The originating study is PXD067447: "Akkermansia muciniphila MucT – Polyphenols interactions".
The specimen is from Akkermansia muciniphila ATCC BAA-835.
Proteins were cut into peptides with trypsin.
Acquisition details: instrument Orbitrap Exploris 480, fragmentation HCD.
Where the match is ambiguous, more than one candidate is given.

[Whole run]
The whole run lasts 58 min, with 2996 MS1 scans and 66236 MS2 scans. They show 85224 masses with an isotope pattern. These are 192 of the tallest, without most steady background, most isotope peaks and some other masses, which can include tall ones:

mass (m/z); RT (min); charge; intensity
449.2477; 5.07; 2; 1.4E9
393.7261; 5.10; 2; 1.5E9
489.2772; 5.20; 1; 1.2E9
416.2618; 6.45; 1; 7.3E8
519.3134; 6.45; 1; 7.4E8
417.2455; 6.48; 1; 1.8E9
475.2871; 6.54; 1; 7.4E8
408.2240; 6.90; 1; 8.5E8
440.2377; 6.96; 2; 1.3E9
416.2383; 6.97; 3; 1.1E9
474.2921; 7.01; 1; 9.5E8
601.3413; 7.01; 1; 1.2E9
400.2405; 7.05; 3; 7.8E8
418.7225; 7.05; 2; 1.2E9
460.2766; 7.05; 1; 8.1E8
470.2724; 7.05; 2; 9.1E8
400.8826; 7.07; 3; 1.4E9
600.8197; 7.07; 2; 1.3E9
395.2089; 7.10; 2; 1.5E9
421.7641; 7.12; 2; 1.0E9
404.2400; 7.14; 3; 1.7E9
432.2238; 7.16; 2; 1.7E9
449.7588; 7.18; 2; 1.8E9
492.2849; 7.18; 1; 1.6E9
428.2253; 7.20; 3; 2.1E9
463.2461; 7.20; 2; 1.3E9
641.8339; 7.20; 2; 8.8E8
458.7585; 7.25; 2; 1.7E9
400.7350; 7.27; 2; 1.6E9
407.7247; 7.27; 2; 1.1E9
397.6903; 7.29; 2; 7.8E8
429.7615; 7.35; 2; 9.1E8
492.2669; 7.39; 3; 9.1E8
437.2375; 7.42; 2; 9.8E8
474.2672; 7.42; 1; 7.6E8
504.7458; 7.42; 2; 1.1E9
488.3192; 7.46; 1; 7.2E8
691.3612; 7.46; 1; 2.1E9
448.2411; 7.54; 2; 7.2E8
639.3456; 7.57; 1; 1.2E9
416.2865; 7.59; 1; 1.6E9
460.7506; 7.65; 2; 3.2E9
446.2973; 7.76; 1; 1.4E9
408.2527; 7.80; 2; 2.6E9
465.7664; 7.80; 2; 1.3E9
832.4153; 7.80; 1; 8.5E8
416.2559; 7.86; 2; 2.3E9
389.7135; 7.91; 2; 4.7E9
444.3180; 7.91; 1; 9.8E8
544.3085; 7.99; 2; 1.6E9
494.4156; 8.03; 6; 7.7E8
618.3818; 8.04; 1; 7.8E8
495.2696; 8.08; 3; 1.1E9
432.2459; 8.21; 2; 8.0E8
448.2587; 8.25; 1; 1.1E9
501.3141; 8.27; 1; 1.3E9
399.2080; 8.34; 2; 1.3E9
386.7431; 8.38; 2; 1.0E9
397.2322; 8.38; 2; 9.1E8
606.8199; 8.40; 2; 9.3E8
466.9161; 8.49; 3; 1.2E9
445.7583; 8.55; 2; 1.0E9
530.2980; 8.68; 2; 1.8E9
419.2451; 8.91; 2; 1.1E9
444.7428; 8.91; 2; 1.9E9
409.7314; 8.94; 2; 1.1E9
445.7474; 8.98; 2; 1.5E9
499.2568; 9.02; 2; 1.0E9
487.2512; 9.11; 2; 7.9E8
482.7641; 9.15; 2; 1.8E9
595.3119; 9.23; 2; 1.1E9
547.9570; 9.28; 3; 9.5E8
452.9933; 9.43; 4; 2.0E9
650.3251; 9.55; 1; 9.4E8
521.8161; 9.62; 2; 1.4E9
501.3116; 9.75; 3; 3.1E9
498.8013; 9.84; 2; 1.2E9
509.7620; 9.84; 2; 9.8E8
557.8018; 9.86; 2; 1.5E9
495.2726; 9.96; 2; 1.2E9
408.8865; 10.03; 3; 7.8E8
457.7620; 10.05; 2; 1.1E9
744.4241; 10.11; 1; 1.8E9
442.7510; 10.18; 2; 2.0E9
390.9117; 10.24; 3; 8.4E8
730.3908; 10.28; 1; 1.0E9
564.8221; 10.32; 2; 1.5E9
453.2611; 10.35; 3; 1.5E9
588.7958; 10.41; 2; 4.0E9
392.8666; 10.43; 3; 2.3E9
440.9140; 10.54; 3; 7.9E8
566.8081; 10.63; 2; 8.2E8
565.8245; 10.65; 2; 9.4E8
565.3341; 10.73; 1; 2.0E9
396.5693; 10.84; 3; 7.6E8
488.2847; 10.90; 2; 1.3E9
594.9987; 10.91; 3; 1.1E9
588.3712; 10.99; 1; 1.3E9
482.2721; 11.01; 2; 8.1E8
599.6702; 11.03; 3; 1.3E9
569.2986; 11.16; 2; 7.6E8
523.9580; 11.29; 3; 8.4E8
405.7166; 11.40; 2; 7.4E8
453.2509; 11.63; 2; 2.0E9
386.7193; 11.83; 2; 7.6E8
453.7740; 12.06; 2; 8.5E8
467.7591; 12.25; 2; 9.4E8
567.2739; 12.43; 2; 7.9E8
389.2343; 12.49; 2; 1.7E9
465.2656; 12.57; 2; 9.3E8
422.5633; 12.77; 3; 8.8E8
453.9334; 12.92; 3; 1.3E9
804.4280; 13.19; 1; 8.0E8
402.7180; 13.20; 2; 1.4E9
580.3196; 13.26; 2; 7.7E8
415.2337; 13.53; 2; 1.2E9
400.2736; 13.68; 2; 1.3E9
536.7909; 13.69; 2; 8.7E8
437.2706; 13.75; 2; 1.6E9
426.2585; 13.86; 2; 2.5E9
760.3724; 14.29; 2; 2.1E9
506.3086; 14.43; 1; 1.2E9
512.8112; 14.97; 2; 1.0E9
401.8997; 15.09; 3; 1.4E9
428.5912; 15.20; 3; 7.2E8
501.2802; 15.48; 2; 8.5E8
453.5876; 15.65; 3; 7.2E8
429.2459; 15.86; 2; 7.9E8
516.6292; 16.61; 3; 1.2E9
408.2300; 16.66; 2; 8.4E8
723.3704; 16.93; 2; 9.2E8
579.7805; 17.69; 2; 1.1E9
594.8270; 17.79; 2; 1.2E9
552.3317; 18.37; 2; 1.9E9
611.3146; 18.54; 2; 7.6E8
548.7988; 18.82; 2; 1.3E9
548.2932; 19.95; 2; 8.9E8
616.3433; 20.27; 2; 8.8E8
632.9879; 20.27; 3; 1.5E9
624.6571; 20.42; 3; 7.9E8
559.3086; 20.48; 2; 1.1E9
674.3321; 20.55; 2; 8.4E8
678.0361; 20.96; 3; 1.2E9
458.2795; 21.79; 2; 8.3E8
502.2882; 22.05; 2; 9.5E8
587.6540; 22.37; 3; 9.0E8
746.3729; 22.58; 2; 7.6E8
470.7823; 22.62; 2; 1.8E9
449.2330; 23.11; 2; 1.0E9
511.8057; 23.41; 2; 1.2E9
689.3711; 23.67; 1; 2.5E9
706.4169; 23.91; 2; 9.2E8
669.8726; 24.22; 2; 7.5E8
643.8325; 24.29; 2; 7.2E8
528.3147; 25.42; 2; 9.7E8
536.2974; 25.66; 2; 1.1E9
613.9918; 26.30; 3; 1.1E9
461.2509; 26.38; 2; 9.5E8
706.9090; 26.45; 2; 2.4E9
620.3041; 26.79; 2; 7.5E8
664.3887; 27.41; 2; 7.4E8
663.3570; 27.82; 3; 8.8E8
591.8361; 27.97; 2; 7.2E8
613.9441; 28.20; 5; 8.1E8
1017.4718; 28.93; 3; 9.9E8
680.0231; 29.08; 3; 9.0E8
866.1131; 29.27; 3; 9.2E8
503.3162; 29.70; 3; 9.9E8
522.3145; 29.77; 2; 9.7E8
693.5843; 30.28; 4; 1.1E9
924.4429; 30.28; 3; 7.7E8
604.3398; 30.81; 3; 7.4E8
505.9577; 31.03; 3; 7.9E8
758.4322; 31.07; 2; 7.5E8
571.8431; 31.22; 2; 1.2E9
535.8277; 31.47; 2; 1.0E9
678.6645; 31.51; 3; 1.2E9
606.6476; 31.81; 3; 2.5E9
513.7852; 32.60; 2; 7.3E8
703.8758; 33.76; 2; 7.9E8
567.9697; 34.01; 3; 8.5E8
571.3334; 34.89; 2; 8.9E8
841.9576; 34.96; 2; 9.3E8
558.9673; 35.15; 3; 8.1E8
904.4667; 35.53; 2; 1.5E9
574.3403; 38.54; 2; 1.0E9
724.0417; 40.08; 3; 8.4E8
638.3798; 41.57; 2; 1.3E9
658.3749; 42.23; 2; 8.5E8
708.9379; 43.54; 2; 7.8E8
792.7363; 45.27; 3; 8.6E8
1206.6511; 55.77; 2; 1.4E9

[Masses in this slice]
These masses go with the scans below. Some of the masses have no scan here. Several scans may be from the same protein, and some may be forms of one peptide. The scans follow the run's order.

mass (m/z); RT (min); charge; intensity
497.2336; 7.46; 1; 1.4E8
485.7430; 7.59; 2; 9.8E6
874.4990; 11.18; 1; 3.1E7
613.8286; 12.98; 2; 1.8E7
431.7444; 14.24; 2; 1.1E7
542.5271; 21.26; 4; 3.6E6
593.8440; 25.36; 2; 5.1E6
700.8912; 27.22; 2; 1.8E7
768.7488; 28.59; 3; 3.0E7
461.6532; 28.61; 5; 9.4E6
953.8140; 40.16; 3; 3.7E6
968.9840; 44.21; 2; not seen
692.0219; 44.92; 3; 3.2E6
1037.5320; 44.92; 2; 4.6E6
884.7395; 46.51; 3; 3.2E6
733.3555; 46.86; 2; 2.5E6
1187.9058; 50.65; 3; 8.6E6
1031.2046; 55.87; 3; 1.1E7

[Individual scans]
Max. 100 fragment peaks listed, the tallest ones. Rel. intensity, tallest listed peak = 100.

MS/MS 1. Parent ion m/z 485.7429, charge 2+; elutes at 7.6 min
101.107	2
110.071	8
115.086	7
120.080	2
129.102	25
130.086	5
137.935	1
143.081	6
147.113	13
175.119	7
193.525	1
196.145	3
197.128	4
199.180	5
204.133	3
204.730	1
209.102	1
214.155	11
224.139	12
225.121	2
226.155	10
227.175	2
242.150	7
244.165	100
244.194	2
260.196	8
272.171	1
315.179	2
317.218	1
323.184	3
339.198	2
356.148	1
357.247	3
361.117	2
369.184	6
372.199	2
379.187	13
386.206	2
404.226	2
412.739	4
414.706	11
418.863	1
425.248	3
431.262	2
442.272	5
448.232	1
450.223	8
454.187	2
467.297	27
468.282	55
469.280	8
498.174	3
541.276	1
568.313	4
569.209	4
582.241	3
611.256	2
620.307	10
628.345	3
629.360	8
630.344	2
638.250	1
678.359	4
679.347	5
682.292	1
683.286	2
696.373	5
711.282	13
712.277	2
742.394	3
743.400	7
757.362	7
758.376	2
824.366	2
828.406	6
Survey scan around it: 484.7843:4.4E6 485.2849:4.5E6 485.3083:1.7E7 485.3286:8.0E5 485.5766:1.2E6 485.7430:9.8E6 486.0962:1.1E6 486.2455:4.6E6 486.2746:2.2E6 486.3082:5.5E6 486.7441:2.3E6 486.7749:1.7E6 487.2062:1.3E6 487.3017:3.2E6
Fragment matches: 147.113 is y1+, 260.196 is y2+, 620.307 is y5+, 757.362 is y6+, 379.187 is y6++, 828.406 is y7+, 414.706 is y7++, 450.223 is y8++, 143.081 is b2+, 454.187 is b5+, 582.241 is b6+, 711.282 is b7+, 356.148 is b7++, 824.366 is b8+, 129.102 is y1-H2O+, 130.086 is y1-NH3+, 115.086 is a2+, 361.117 is internal CQE, 498.174 is internal HCQE, 101.107 is immonium K, 110.071 is immonium H
Leading candidate: AAAHCQELK, probability 99%

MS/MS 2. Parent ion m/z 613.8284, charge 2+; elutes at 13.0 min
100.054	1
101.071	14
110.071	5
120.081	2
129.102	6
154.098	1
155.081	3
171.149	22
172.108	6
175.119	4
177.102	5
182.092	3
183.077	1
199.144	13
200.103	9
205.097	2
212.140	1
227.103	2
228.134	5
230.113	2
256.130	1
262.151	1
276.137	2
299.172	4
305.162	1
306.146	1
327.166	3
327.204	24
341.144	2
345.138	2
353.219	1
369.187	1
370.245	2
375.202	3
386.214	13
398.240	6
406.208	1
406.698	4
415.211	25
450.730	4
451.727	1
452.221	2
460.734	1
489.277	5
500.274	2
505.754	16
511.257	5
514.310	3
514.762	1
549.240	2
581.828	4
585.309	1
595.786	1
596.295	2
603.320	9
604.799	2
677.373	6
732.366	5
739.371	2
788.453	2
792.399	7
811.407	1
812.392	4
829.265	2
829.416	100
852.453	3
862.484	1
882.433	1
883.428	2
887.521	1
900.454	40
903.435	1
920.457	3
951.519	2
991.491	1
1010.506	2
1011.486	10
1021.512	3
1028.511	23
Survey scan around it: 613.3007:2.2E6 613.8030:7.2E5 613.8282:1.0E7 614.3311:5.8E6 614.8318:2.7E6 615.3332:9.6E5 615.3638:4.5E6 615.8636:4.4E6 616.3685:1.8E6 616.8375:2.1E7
Fragment matches: 175.119 is y1+, 262.151 is y2+, 489.277 is y5+, 603.320 is y6+, 732.366 is y7+, 829.416 is y8+, 415.211 is y8++, 900.454 is y9+, 450.730 is y9++, 1028.511 is y10+, 514.762 is y10++, 199.144 is b2+, 327.204 is b3+, 398.240 is b4+, 585.309 is y6-H2O+, 811.407 is y8-H2O+, 812.392 is y8-NH3+, 406.208 is y8-H2O++, 406.698 is y8-NH3++, 883.428 is y9-NH3+, 1010.506 is y10-H2O+, 1011.486 is y10-NH3+, 505.754 is y10-H2O++, 171.149 is a2+, 370.245 is a4+, 172.108 is internal QA-CO, 200.103 is internal QA, 227.103 is internal PE, 228.134 is internal VQ, 299.172 is internal VQA, 341.144 is internal PEN, 101.071 is immonium Q
Leading candidate: VVQAPENGGLSR, probability 99%
Probably mixed in: GFTQDYKPGGR, 2+, precursor 613.30. Ions: 205.097 is b2+, 306.146 is b3+, 386.214 is y4+, 514.310 is y5+, 677.373 is y6+, 792.399 is y7+, 920.457 is y8+, 1021.512 is y9+

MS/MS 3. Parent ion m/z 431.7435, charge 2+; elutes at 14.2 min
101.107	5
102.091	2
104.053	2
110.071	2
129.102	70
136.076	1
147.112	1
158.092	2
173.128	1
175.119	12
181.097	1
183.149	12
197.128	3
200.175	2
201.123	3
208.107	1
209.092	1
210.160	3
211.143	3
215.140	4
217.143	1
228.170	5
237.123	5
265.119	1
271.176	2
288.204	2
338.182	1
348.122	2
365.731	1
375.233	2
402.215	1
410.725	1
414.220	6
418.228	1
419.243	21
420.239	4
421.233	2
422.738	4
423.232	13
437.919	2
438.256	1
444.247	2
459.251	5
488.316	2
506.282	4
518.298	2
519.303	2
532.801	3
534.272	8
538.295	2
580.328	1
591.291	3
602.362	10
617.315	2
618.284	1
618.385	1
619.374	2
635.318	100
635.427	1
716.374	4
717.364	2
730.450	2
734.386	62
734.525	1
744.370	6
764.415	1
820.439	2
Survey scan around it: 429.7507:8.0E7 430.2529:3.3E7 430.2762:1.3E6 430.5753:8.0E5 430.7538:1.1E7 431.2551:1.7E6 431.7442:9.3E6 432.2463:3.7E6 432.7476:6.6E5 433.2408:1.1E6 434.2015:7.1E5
Fragment matches: 175.119 is y1+, 288.204 is y2+, 419.243 is y3+, 534.272 is y4+, 635.318 is y5+, 734.386 is y6+, 228.170 is b2+, 444.247 is b4+, 158.092 is y1-NH3+, 271.176 is y2-NH3+, 402.215 is y3-NH3+, 716.374 is y6-H2O+, 717.364 is y6-NH3+, 210.160 is b2-H2O+, 211.143 is b2-NH3+, 101.107 is a1+, 200.175 is a2+, 422.738 is p-H2O++, 423.232 is p-NH3++, 173.128 is internal VT-CO, 201.123 is internal VT, 348.122 is internal TDM, 104.053 is immonium M
Leading candidate: KVTDMLR, probability 99%

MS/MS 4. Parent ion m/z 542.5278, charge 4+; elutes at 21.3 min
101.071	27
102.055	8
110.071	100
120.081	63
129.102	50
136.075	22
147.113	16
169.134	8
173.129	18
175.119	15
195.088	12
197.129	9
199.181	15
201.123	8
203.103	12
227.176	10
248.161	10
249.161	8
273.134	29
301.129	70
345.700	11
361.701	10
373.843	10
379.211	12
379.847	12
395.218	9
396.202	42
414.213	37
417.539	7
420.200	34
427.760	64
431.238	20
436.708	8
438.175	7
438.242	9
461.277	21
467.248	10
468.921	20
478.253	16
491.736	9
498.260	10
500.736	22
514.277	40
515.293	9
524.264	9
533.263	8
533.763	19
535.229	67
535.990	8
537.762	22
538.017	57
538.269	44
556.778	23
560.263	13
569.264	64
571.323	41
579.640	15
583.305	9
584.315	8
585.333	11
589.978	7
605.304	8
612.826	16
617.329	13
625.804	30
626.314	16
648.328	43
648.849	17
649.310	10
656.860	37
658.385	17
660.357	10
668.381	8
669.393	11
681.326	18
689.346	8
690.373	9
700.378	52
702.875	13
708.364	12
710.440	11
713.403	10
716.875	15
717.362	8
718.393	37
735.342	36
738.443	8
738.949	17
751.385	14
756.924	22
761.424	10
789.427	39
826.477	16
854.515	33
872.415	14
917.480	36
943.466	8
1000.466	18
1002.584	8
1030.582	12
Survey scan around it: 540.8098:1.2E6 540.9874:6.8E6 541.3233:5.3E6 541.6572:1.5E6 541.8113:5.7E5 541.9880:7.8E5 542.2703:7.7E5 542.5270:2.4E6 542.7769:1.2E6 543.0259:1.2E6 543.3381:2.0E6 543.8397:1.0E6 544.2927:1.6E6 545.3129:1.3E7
Fragment matches: 175.119 is y1+, 420.200 is y3+, 535.229 is y4+, 735.342 is y6+, 872.415 is y7+, 436.708 is y7++, 1000.466 is y9+, 500.736 is y9++, 569.264 is y10++, 379.847 is y10+++, 625.804 is y11++, 417.539 is y11+++, 689.346 is y18+++, 571.323 is b5+, 718.393 is b6+, 789.427 is b7+, 395.218 is b7++, 917.480 is b8+, 1030.582 is b9+, 584.315 is b10++, 612.826 is b11++, 716.875 is b13++, 478.253 is b13+++, 583.305 is b16+++, 491.736 is y9-H2O++, 560.263 is y10-H2O++, 681.326 is y12-NH3++, 700.378 is b6-H2O+, 708.364 is b13-NH3++, 751.385 is b14-H2O++, 538.017 is p-H2O++++, 538.269 is p-NH3++++, 173.129 is internal SL-CO, 195.088 is internal HG, 201.123 is internal SL, 379.211 is internal QLH, 101.071 is immonium Q, 102.055 is immonium E, 110.071 is immonium H, 120.081 is immonium F
Leading candidate: TARLEFAQLHGAHSLDC[Propionamide]AR, probability 75%

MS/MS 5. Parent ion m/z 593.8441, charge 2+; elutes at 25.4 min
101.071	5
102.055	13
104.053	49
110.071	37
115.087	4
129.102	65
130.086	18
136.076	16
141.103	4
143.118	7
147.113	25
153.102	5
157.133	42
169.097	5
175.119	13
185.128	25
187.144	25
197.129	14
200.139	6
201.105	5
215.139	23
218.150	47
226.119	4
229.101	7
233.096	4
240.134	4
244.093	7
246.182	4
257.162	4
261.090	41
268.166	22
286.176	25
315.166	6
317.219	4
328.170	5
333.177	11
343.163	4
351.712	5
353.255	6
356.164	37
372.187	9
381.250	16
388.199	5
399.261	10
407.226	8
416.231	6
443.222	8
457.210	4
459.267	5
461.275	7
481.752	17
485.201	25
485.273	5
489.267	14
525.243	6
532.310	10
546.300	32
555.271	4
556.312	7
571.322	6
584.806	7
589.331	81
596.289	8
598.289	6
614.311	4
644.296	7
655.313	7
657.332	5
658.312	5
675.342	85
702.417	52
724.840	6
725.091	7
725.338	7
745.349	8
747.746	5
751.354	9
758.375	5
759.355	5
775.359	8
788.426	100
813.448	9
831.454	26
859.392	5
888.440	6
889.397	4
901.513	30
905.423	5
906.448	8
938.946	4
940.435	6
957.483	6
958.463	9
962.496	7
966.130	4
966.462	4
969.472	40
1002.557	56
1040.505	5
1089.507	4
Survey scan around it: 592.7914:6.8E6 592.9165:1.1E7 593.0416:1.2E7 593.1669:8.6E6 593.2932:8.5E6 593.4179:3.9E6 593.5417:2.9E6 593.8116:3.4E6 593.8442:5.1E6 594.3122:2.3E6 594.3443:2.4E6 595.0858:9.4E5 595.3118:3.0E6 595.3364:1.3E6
Fragment matches: 175.119 is y1+, 459.267 is y4+, 546.300 is y5+, 675.342 is y6+, 788.426 is y7+, 901.513 is y8+, 1002.557 is y9+, 185.128 is b2+, 286.176 is b3+, 399.261 is b4+, 257.162 is y2-NH3+, 657.332 is y6-H2O+, 658.312 is y6-NH3+, 268.166 is b3-H2O+, 381.250 is b4-H2O+, 157.133 is a2+, 372.187 is internal SNAV, 102.055 is immonium E
Leading candidate: AITLIESNAVR, probability 99%

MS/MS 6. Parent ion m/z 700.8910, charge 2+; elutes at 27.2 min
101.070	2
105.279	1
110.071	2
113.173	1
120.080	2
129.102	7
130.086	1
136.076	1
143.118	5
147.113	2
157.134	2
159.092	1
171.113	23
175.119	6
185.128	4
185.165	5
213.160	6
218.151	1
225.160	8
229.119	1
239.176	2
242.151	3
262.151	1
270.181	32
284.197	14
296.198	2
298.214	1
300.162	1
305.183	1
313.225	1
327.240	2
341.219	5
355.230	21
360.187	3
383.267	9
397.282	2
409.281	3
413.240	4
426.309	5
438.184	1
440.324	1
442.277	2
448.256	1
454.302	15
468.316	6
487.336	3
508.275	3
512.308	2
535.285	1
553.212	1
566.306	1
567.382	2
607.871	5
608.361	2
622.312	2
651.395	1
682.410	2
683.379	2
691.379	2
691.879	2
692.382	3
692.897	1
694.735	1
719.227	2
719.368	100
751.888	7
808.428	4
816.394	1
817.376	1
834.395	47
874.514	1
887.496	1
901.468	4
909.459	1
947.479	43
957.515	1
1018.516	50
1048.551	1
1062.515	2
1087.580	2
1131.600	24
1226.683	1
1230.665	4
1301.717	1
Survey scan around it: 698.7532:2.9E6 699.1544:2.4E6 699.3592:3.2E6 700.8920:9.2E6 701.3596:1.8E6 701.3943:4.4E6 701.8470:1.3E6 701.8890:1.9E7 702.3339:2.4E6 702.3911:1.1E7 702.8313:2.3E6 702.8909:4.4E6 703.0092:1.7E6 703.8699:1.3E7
Fragment matches: 175.119 is y1+, 262.151 is y2+, 448.256 is y4+, 535.285 is y5+, 622.312 is y6+, 719.368 is y7+, 360.187 is y7++, 834.395 is y8+, 947.479 is y9+, 1018.516 is y10+, 1131.600 is y11+, 566.306 is y11++, 1230.665 is y12+, 1301.717 is y13+, 171.113 is b2+, 270.181 is b3+, 383.267 is b4+, 454.302 is b5+, 567.382 is b6+, 682.410 is b7+, 816.394 is y8-H2O+, 817.376 is y8-NH3+, 143.118 is a2+, 426.309 is a5+, 691.879 is p-H2O++, 692.382 is p-NH3++, 157.134 is internal LA-CO, 185.128 is internal LA, 185.165 is internal VL-CO, 213.160 is internal VL, 229.119 is internal ID, 284.197 is internal AVL, 298.214 is internal LAI, 397.282 is internal VLAI, 413.240 is internal LAID
Leading candidate: VAVLAIDPSSSVSR, probability 99%

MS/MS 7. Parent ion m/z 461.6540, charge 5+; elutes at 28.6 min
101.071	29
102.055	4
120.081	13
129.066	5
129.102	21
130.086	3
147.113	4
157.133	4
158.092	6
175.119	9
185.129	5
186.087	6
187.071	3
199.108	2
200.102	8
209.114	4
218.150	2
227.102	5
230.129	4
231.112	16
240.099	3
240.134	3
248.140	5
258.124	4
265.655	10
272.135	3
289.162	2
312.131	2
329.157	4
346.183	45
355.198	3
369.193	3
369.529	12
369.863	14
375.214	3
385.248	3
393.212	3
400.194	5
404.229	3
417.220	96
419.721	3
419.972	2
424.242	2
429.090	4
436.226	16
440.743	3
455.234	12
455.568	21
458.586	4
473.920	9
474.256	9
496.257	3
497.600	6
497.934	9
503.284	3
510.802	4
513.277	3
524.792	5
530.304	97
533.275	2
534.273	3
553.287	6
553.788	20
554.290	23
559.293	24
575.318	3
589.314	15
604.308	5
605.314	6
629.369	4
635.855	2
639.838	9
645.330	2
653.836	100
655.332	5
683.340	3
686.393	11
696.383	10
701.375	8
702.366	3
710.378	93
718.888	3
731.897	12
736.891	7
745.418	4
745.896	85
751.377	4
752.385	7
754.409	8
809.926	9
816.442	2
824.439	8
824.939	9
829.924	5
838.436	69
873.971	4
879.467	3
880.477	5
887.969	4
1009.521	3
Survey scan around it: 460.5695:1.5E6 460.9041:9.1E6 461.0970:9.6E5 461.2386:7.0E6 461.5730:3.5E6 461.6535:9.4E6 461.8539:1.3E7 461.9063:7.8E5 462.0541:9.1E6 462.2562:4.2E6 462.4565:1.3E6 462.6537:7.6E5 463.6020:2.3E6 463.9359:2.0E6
Fragment matches: 175.119 is y1+, 289.162 is y2+, 346.183 is y3+, 417.220 is y4+, 209.114 is y4++, 530.304 is y5+, 265.655 is y5++, 629.369 is y6+, 686.393 is y7+, 375.214 is b3+, 524.792 is b9++, 589.314 is b10++, 393.212 is b10+++, 653.836 is b11++, 436.226 is b11+++, 710.378 is b12++, 473.920 is b12+++, 745.896 is b13++, 497.600 is b13+++, 809.926 is b14++, 838.436 is b15++, 559.293 is b15+++, 887.969 is b16++, 158.092 is y1-NH3+, 272.135 is y2-NH3+, 329.157 is y3-NH3+, 400.194 is y4-NH3+, 513.277 is y5-NH3+, 701.375 is b12-H2O++, 736.891 is b13-H2O++, 829.924 is b15-NH3++, 129.066 is internal AG, 157.133 is internal LA-CO, 185.129 is internal LA, 186.087 is internal QG, 200.102 is internal AQ, 655.332 is internal PSVEEL, 101.071 is immonium Q, 102.055 is immonium E, 120.081 is immonium F, 474.256 is b12+++ isotope, 497.934 is b13+++ isotope
Leading candidate: FARPHRPSVEELAQGVLAGNR, probability 99%
Probably mixed in: QFPEKFAEWAK, 3+, precursor 460.90. Ions: 147.113 is y1+, 218.150 is y2+, 404.229 is y3+, 533.275 is y4+, 604.308 is y5+, 751.377 is y6+, 879.467 is y7+

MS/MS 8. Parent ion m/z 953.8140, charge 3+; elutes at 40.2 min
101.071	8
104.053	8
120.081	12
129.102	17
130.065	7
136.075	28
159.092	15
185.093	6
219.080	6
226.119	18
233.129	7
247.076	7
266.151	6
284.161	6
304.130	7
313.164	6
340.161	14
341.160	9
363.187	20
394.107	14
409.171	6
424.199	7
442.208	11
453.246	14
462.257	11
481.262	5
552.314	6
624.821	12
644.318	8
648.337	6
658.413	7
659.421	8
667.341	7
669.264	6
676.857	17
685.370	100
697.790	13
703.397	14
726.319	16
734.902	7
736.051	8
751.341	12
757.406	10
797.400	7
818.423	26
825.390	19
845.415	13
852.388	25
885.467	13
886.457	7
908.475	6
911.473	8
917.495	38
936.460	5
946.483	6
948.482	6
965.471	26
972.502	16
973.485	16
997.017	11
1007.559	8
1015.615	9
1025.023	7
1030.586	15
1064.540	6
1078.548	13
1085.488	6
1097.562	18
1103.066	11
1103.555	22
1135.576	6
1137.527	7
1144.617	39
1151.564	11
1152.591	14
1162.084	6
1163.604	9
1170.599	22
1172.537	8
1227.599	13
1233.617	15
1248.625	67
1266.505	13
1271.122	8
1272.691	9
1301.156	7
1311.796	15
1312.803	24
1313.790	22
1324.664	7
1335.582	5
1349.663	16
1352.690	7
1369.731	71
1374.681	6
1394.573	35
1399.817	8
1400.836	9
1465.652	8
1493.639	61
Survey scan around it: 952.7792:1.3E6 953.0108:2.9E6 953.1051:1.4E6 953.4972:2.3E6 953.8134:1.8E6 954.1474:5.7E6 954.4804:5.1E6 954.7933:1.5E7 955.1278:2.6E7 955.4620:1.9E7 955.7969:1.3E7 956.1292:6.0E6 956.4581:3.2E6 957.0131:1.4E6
Fragment matches: 648.337 is y6+, 751.341 is y7+, 852.388 is y8+, 965.471 is y9+, 1064.540 is y10+, 1151.564 is y11+, 1248.625 is y12+, 624.821 is y12++, 1349.663 is y13+, 845.415 is y16++, 481.262 is b4+, 644.318 is b5+, 757.406 is b6+, 885.467 is b7+, 972.502 is b8+, 1170.599 is b10+, 1324.664 is b12+, 1152.591 is b10-H2O+, 797.400 is b14-H2O++, 266.151 is internal PSV-H2O, 284.161 is internal PSV, 341.160 is internal PGW, 442.208 is internal TPGW, 101.071 is immonium Q, 104.053 is immonium M, 136.075 is immonium Y, 159.092 is immonium W
Leading candidate: MVLHYLQSPTPGWTPSVLTCSSLEGR, probability 99%
Probably mixed in: ASYSMEPSHFEQVPQNLVDQIVSEK, 3+, precursor 954.79. Ions: 363.187 is y3+, 409.171 is b4+, 462.257 is y4+, 703.397 is y6+, 818.423 is y7+, 917.495 is y8+, 1144.617 is y10+, 1266.505 is b11+, 1369.731 is y12+, 1394.573 is b12+, 1493.639 is b13+

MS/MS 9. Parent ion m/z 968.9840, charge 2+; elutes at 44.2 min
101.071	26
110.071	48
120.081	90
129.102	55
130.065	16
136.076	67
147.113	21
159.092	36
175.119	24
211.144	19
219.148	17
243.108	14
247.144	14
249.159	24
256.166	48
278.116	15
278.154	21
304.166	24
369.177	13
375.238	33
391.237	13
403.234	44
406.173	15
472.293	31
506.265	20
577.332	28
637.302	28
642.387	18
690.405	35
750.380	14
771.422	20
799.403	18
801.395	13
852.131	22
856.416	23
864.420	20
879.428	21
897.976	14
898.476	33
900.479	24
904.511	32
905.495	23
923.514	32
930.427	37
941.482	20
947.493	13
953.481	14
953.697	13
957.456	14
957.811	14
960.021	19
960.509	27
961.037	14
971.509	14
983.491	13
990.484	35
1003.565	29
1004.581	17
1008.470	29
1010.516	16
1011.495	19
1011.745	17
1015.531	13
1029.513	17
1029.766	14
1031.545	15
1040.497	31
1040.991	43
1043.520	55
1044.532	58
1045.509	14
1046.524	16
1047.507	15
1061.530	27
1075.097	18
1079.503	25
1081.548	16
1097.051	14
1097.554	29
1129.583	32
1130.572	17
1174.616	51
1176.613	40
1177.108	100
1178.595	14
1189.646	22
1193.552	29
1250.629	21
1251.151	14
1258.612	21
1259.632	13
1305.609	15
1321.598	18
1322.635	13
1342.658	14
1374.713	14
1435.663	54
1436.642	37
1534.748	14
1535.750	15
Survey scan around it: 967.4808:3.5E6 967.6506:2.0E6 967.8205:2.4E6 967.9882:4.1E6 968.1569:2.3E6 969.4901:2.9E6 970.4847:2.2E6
Fragment matches: 147.113 is y1+, 278.154 is y2+, 391.237 is y3+, 506.265 is y4+, 637.302 is y5+, 750.380 is y6+, 879.428 is y7+, 1008.470 is y8+, 1079.503 is y9+, 1193.552 is y10+, 1321.598 is y11+, 1435.663 is y12+, 1534.748 is y13+, 256.166 is b3+, 403.234 is b4+, 1040.497 is b10-H2O+, 129.102 is a2+, 375.238 is a4+, 304.166 is internal GVF, 101.071 is immonium Q, 120.081 is immonium F, 1535.750 is y13+ isotope
Leading candidate: VGVFVNQNAEEIMDIMK, probability 99%

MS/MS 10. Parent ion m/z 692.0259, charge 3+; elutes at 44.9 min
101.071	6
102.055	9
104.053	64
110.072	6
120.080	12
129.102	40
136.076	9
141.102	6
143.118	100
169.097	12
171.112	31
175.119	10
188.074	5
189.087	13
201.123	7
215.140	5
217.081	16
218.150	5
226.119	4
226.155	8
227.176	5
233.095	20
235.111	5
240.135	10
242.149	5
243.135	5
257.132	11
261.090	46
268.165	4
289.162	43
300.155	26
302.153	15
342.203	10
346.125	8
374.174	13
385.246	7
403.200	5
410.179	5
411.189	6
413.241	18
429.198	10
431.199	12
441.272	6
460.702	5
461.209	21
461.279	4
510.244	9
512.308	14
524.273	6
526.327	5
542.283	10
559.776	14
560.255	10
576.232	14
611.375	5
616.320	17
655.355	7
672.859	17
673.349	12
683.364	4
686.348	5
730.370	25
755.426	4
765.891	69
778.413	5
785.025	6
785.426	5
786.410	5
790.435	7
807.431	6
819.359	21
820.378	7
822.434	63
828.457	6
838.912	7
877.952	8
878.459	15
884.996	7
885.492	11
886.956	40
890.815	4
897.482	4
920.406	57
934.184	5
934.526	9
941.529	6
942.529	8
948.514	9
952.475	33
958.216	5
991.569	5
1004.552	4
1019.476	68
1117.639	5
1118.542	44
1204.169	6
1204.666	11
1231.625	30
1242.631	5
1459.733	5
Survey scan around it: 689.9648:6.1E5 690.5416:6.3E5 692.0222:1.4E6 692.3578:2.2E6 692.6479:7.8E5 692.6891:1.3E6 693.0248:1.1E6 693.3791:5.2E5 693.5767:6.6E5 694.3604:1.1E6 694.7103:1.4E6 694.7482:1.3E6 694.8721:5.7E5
Fragment matches: 175.119 is y1+, 289.162 is y2+, 461.209 is y4+, 576.232 is y5+, 819.359 is y7+, 410.179 is y7++, 920.406 is y8+, 460.702 is y8++, 1019.476 is y9+, 510.244 is y9++, 1118.542 is y10+, 559.776 is y10++, 1231.625 is y11+, 616.320 is y11++, 672.859 is y12++, 1459.733 is y13+, 730.370 is y13++, 765.891 is y14++, 822.434 is y15++, 886.956 is y16++, 952.475 is y17++, 171.112 is b2+, 302.153 is b3+, 431.199 is b4+, 807.431 is b15++, 877.952 is y16-H2O++, 143.118 is a2+, 403.200 is a4+, 686.348 is p-NH3+++, 201.123 is internal VT, 215.140 is internal EL-CO, 227.176 is internal IL, 233.095 is internal ME-CO, 243.135 is internal EL, 261.090 is internal ME, 300.155 is internal LAD, 342.203 is internal DIL, 374.174 is internal IME, 413.241 is internal LADI, 429.198 is internal ELAD, 441.272 is internal DILV, 102.055 is immonium E, 104.053 is immonium M, 878.459 is y16-H2O++ isotope
Leading candidate: GIMELADILVVTKDDGDNR, probability 90%

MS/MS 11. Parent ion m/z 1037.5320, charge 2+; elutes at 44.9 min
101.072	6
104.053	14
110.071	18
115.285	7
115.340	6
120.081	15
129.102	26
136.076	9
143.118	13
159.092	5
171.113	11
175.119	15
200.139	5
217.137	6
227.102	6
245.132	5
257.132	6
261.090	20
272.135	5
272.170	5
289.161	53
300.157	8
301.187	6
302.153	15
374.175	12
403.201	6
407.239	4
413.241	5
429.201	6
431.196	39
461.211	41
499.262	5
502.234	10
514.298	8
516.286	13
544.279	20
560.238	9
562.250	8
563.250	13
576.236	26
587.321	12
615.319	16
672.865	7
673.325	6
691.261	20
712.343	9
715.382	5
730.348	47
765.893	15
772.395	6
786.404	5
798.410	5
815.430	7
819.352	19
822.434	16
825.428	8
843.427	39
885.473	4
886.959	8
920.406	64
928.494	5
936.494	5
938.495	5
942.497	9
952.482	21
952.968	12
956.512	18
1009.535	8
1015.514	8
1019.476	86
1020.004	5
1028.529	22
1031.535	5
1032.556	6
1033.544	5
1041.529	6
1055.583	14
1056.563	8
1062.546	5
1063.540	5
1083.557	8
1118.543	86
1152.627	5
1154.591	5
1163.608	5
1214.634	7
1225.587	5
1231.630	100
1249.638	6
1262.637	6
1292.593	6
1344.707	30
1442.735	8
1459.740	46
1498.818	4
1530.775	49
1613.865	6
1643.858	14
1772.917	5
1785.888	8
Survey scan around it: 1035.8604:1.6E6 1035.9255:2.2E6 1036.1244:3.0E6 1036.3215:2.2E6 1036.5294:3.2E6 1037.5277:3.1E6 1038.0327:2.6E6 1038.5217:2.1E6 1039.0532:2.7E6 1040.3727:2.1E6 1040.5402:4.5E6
Same neutral mass as scan 10, in a different charge state and at about the same time. Recurring here: scan 10's y10+, y11+, y12++, y13+, y14++, y15++, y16++ and y17++.
Fragment matches: 175.119 is y1+, 289.161 is y2+, 461.211 is y4+, 576.236 is y5+, 691.261 is y6+, 819.352 is y7+, 920.406 is y8+, 1019.476 is y9+, 1118.543 is y10+, 1231.630 is y11+, 1344.707 is y12+, 672.865 is y12++, 1459.740 is y13+, 1530.775 is y14+, 765.893 is y14++, 1643.858 is y15+, 822.434 is y15++, 1772.917 is y16+, 886.959 is y16++, 952.482 is y17++, 171.113 is b2+, 302.153 is b3+, 431.196 is b4+, 544.279 is b5+, 615.319 is b6+, 730.348 is b7+, 843.427 is b8+, 956.512 is b9+, 1055.583 is b10+, 1498.818 is b14+, 1785.888 is b17+, 272.135 is y2-NH3+, 938.495 is b9-H2O+, 143.118 is a2+, 403.201 is a4+, 516.286 is a5+, 587.321 is a6+, 815.430 is a8+, 1028.529 is p-H2O++, 217.137 is internal IM-CO, 245.132 is internal IM, 261.090 is internal ME, 300.157 is internal LAD, 374.175 is internal IME, 413.241 is internal LADI, 429.201 is internal ELAD, 104.053 is immonium M
Leading candidate: GIMELADILVVTKDDGDNR, probability 99%

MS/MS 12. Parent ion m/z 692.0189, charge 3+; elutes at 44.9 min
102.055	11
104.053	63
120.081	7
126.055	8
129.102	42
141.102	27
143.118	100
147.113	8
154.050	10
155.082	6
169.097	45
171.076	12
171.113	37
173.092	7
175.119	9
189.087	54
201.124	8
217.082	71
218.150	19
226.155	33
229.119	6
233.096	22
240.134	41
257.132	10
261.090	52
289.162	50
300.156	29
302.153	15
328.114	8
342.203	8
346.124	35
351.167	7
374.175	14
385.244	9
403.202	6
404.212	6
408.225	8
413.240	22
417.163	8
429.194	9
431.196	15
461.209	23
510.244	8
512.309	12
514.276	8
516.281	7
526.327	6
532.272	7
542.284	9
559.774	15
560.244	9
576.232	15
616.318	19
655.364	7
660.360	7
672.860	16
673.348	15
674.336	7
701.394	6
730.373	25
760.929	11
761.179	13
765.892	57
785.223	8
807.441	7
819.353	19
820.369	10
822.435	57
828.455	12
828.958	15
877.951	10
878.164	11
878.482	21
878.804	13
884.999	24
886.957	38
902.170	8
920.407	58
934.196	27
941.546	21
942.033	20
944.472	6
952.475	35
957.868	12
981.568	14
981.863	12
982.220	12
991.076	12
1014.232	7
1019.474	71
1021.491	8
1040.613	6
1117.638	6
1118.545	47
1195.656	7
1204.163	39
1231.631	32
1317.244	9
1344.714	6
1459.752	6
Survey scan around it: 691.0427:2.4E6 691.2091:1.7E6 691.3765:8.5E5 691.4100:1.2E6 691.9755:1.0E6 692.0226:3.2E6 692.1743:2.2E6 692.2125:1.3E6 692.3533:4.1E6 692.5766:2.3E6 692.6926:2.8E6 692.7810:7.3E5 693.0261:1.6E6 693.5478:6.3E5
The same neutral mass as scan 11, at another charge and at about the same time. Recurring here: scan 11's y11+, y12+, y12++, y13+, y14++, y15++, y16++ and y17++.
Fragment matches: 175.119 is y1+, 289.162 is y2+, 461.209 is y4+, 576.232 is y5+, 819.353 is y7+, 920.407 is y8+, 1019.474 is y9+, 510.244 is y9++, 1118.545 is y10+, 559.774 is y10++, 1231.631 is y11+, 616.318 is y11++, 1344.714 is y12+, 672.860 is y12++, 1459.752 is y13+, 730.373 is y13++, 765.892 is y14++, 822.435 is y15++, 886.957 is y16++, 952.475 is y17++, 171.113 is b2+, 302.153 is b3+, 431.196 is b4+, 877.951 is y16-H2O++, 143.118 is a2+, 403.202 is a4+, 201.124 is internal VT, 229.119 is internal DI, 233.096 is internal ME-CO, 261.090 is internal ME, 300.156 is internal LAD, 342.203 is internal DIL, 374.175 is internal IME, 413.240 is internal LADI, 102.055 is immonium E, 104.053 is immonium M
Leading candidate: GIMELADILVVTKDDGDNR, probability 99%
Probably mixed in: SEEAPAAPAPKPDDVVLLEQIRDILQKQADAK, 5+, precursor 691.98. Ions: 147.113 is y1+, 217.082 is b2+, 218.150 is y2+, 346.124 is b3+, 404.212 is y4+, 417.163 is b4+, 532.272 is y5+

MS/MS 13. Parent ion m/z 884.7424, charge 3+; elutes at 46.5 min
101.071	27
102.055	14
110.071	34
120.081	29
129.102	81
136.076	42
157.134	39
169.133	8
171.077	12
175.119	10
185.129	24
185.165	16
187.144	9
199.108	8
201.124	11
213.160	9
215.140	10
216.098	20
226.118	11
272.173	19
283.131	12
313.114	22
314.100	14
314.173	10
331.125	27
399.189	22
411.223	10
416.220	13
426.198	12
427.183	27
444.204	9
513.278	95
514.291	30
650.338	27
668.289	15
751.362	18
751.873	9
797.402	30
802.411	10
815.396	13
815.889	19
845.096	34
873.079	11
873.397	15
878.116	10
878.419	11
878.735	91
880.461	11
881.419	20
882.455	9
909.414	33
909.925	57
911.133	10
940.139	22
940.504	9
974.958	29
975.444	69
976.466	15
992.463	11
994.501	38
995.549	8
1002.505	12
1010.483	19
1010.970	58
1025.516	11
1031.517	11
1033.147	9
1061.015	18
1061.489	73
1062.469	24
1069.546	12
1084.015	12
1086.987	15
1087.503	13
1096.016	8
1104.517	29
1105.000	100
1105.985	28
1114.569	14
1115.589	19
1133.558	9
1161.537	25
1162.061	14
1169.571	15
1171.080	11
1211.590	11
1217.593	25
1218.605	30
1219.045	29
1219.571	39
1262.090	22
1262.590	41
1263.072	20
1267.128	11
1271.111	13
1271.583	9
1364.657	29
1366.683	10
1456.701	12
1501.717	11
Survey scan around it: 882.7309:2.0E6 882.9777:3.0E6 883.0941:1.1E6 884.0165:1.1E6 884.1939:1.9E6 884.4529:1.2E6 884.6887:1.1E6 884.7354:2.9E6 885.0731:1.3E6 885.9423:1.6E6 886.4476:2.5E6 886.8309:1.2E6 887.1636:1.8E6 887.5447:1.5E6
Fragment matches: 175.119 is y1+, 272.173 is y2+, 416.220 is y4+, 513.278 is y5+, 650.338 is y6+, 797.402 is y7+, 1114.569 is y10+, 1217.593 is y11+, 1364.657 is y12+, 1501.717 is y13+, 751.362 is y13++, 815.396 is y15++, 909.414 is y17++, 974.958 is y18++, 1104.517 is y21++, 1262.090 is y24++, 216.098 is b2+, 331.125 is b3+, 444.204 is b4+, 313.114 is b3-H2O+, 314.100 is b3-NH3+, 426.198 is b4-H2O+, 427.183 is b4-NH3+, 101.071 is a1+, 878.735 is p-NH3+++, 110.071 is immonium H, 120.081 is immonium F, 1218.605 is y11+ isotope, 1262.590 is y24++ isotope
Leading candidate: QSDLSTAMGMGAHFCGFIFHPGSPR picked at isotope +1, probability 99%

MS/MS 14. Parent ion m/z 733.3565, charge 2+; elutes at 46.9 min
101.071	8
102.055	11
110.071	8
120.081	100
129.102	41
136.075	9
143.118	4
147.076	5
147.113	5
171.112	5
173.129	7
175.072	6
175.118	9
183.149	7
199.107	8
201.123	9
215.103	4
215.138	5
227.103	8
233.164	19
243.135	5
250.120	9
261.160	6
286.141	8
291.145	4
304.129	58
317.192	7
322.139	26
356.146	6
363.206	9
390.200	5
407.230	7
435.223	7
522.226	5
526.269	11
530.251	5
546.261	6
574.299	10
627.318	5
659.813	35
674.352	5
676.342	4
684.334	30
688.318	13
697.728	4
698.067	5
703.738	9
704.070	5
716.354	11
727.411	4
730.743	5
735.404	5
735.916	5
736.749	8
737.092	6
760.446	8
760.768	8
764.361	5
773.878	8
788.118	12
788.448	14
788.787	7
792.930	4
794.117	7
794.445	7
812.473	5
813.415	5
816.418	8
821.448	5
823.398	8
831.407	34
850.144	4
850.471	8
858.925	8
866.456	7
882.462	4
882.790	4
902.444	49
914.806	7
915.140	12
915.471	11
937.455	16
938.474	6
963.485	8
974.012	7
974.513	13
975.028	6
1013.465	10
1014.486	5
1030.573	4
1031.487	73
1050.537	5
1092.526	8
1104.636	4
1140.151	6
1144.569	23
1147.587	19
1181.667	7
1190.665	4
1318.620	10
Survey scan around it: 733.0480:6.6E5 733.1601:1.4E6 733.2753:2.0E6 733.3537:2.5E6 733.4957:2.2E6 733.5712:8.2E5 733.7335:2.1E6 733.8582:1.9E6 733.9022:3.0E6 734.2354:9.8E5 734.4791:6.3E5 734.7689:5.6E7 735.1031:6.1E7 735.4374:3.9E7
Fragment matches: 147.113 is y1+, 250.120 is y2+, 363.206 is y3+, 526.269 is y4+, 627.318 is y5+, 684.334 is y6+, 831.407 is y7+, 902.444 is y8+, 1031.487 is y9+, 1144.569 is y10+, 175.072 is b2+, 322.139 is b3+, 435.223 is b4+, 129.102 is y1-H2O+, 1013.465 is y9-H2O+, 304.129 is b3-H2O+, 546.261 is b5-H2O+, 764.361 is b7-H2O+, 147.076 is a2+, 407.230 is a4+, 215.138 is internal IE-CO, 233.164 is internal FI-CO, 243.135 is internal IE, 261.160 is internal FI, 390.200 is internal FIE, 102.055 is immonium E, 120.081 is immonium F, 136.075 is immonium Y
Leading candidate: SSFIEAFGTYLCK, probability 99%

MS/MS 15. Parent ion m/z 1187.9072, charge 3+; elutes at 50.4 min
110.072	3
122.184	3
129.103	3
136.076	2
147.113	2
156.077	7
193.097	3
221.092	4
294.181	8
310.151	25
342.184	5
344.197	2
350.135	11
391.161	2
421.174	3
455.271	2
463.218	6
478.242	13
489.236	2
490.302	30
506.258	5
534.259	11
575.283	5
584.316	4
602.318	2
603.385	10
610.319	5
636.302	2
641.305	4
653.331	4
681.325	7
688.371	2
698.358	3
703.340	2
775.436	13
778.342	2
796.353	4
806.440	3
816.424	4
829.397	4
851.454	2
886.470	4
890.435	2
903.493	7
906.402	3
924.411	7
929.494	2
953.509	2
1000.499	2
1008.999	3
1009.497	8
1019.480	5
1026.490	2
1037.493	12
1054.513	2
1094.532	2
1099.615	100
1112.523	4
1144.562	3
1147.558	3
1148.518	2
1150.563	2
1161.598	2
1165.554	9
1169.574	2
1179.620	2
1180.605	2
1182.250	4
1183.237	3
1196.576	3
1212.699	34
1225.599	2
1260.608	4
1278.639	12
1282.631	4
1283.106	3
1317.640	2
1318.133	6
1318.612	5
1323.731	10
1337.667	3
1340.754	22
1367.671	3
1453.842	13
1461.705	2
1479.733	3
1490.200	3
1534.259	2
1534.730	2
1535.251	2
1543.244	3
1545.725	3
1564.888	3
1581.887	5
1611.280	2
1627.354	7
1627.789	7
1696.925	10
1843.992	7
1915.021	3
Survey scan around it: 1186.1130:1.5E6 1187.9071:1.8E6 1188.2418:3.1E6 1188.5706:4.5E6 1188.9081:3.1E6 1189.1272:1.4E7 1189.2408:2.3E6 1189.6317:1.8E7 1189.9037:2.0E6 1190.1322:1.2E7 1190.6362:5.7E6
Fragment matches: 156.077 is y1+, 310.151 is y3+, 478.242 is y5+, 641.305 is y6+, 1026.490 is y9+, 1008.999 is y19++, 1317.640 is y25++, 342.184 is b3+, 455.271 is b4+, 584.316 is b5+, 698.358 is b6+, 829.397 is b7+, 1545.725 is b14+, 1054.513 is b20++, 681.325 is b6-NH3+, 1282.631 is b12-NH3+, 1182.250 is p-NH3+++, 110.072 is immonium H, 136.076 is immonium Y, 1318.133 is y25++ isotope
Leading candidate: MPILENMVAGDKMDPVSAAHDLLSHFTYPAPGH, probability 90%

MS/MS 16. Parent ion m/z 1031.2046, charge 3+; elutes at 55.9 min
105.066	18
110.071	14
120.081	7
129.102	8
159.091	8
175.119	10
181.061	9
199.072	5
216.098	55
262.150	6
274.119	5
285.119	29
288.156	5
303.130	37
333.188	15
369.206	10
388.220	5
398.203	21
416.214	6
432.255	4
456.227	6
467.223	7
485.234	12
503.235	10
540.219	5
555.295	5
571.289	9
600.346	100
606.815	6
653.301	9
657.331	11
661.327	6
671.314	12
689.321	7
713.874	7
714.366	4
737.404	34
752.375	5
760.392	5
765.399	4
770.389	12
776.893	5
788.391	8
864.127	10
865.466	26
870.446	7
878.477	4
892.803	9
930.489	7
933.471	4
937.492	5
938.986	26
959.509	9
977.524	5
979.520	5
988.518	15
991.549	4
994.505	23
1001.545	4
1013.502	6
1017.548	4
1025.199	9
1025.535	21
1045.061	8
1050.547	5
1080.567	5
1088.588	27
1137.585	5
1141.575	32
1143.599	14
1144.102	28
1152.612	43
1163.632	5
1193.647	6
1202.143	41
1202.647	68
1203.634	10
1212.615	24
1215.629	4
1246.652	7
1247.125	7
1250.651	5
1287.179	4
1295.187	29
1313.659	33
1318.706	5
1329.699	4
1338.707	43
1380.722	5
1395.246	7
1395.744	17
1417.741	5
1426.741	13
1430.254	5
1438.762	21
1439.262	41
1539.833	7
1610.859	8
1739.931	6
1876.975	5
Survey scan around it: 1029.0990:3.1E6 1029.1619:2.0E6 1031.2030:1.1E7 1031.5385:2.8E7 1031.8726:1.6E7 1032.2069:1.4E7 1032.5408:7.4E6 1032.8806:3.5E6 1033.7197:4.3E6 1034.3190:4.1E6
Fragment matches: 175.119 is y1+, 262.150 is y2+, 333.188 is y3+, 432.255 is y4+, 600.346 is y6+, 737.404 is y7+, 369.206 is y7++, 865.466 is y8+, 994.505 is y9+, 1141.575 is y10+, 571.289 is y10++, 1212.615 is y11+, 606.815 is y11++, 1313.659 is y12+, 657.331 is y12++, 1426.741 is y13+, 713.874 is y13++, 1539.833 is y14+, 1610.859 is y15+, 1739.931 is y16+, 870.446 is y16++, 1876.975 is y17+, 938.986 is y17++, 988.518 is y18++, 1045.061 is y19++, 1088.588 is y20++, 1152.612 is y21++, 1202.143 is y22++, 1295.187 is y23++, 1338.707 is y24++, 1395.246 is y25++, 1438.762 is y26++, 959.509 is y26+++, 216.098 is b2+, 303.130 is b3+, 416.214 is b4+, 689.321 is b6+, 788.391 is b7+, 1215.629 is b11+, 776.893 is b14++, 979.520 is y18-H2O++, 1143.599 is y21-H2O++, 1144.102 is y21-NH3++, 1193.647 is y22-NH3++, 1329.699 is y24-H2O++, 1430.254 is y26-NH3++, 199.072 is b2-NH3+, 285.119 is b3-H2O+, 398.203 is b4-H2O+, 485.234 is b5-H2O+, 671.314 is b6-H2O+, 770.389 is b7-H2O+, 388.220 is a4+, 661.327 is a6+, 1025.199 is p-H2O+++, 1025.535 is p-NH3+++, 274.119 is internal SW, 288.156 is internal SLS, 110.071 is immonium H, 120.081 is immonium F, 159.091 is immonium W, 1202.647 is y22++ isotope, 1395.744 is y25++ isotope, 1439.262 is y26++ isotope
Leading candidate: SQSLSWVQSLVHEALLTAFEQHPAVASR, probability 99%

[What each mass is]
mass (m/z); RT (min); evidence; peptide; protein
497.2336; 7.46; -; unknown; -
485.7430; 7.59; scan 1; AAAHCQELK; LAO/AO transport system ATPase (B2UP59)
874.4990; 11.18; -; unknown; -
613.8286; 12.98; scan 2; VVQAPENGGLSR; Glycosyl transferase family 2 (B2UQ55)
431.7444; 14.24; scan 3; KVTDMLR; Glycosyl transferase family 2 (B2UQ55)
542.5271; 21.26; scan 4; TARLEFAQLHGAHSLDC[Propionamide]AR (uncertain); trpF, if the peptide is right
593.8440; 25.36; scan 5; AITLIESNAVR; LAO/AO transport system ATPase (B2UP59)
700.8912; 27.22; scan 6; VAVLAIDPSSSVSR; LAO/AO transport system ATPase (B2UP59)
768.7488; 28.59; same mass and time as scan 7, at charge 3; FARPHRPSVEELAQGVLAGNR; LAO/AO transport system ATPase (B2UP59)
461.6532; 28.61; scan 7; FARPHRPSVEELAQGVLAGNR; LAO/AO transport system ATPase (B2UP59)
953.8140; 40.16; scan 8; MVLHYLQSPTPGWTPSVLTCSSLEGR; LAO/AO transport system ATPase (B2UP59)
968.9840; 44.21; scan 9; VGVFVNQNAEEIMDIMK; trpF
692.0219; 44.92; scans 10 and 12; GIMELADILVVTKDDGDNR; LAO/AO transport system ATPase (B2UP59)
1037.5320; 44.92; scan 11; GIMELADILVVTKDDGDNR; LAO/AO transport system ATPase (B2UP59)
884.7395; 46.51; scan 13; QSDLSTAMGMGAHFCGFIFHPGSPR picked at isotope +1; trpF
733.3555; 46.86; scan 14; SSFIEAFGTYLCK; LAO/AO transport system ATPase (B2UP59)
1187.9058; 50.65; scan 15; MPILENMVAGDKMDPVSAAHDLLSHFTYPAPGH; LAO/AO transport system ATPase (B2UP59)
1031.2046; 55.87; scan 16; SQSLSWVQSLVHEALLTAFEQHPAVASR; LAO/AO transport system ATPase (B2UP59)

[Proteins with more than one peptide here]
- Scans 1, 5, 6, 7, 8, 10, 11, 12, 14, 15 and 16: 9 peptides of LAO/AO transport system ATPase (Amuc_2020, B2UP59). These scans cover residues 6-26, 32-42, 75-87, 92-105, 196-214, 217-251 and 279-339 of its 339 residues.
- Scans 2 and 3: 2 peptides of Glycosyl transferase family 2 (Amuc_0754, B2UQ55). These scans cover residues 64-75 and 284-290 of its 341 residues.
- Scans 9 and 13: 2 peptides of N-(5'-phosphoribosyl)anthranilate isomerase (trpF, B2ULG8). These scans cover residues 16-40 and 58-74 of its 215 residues. Scan 4 may belong here too.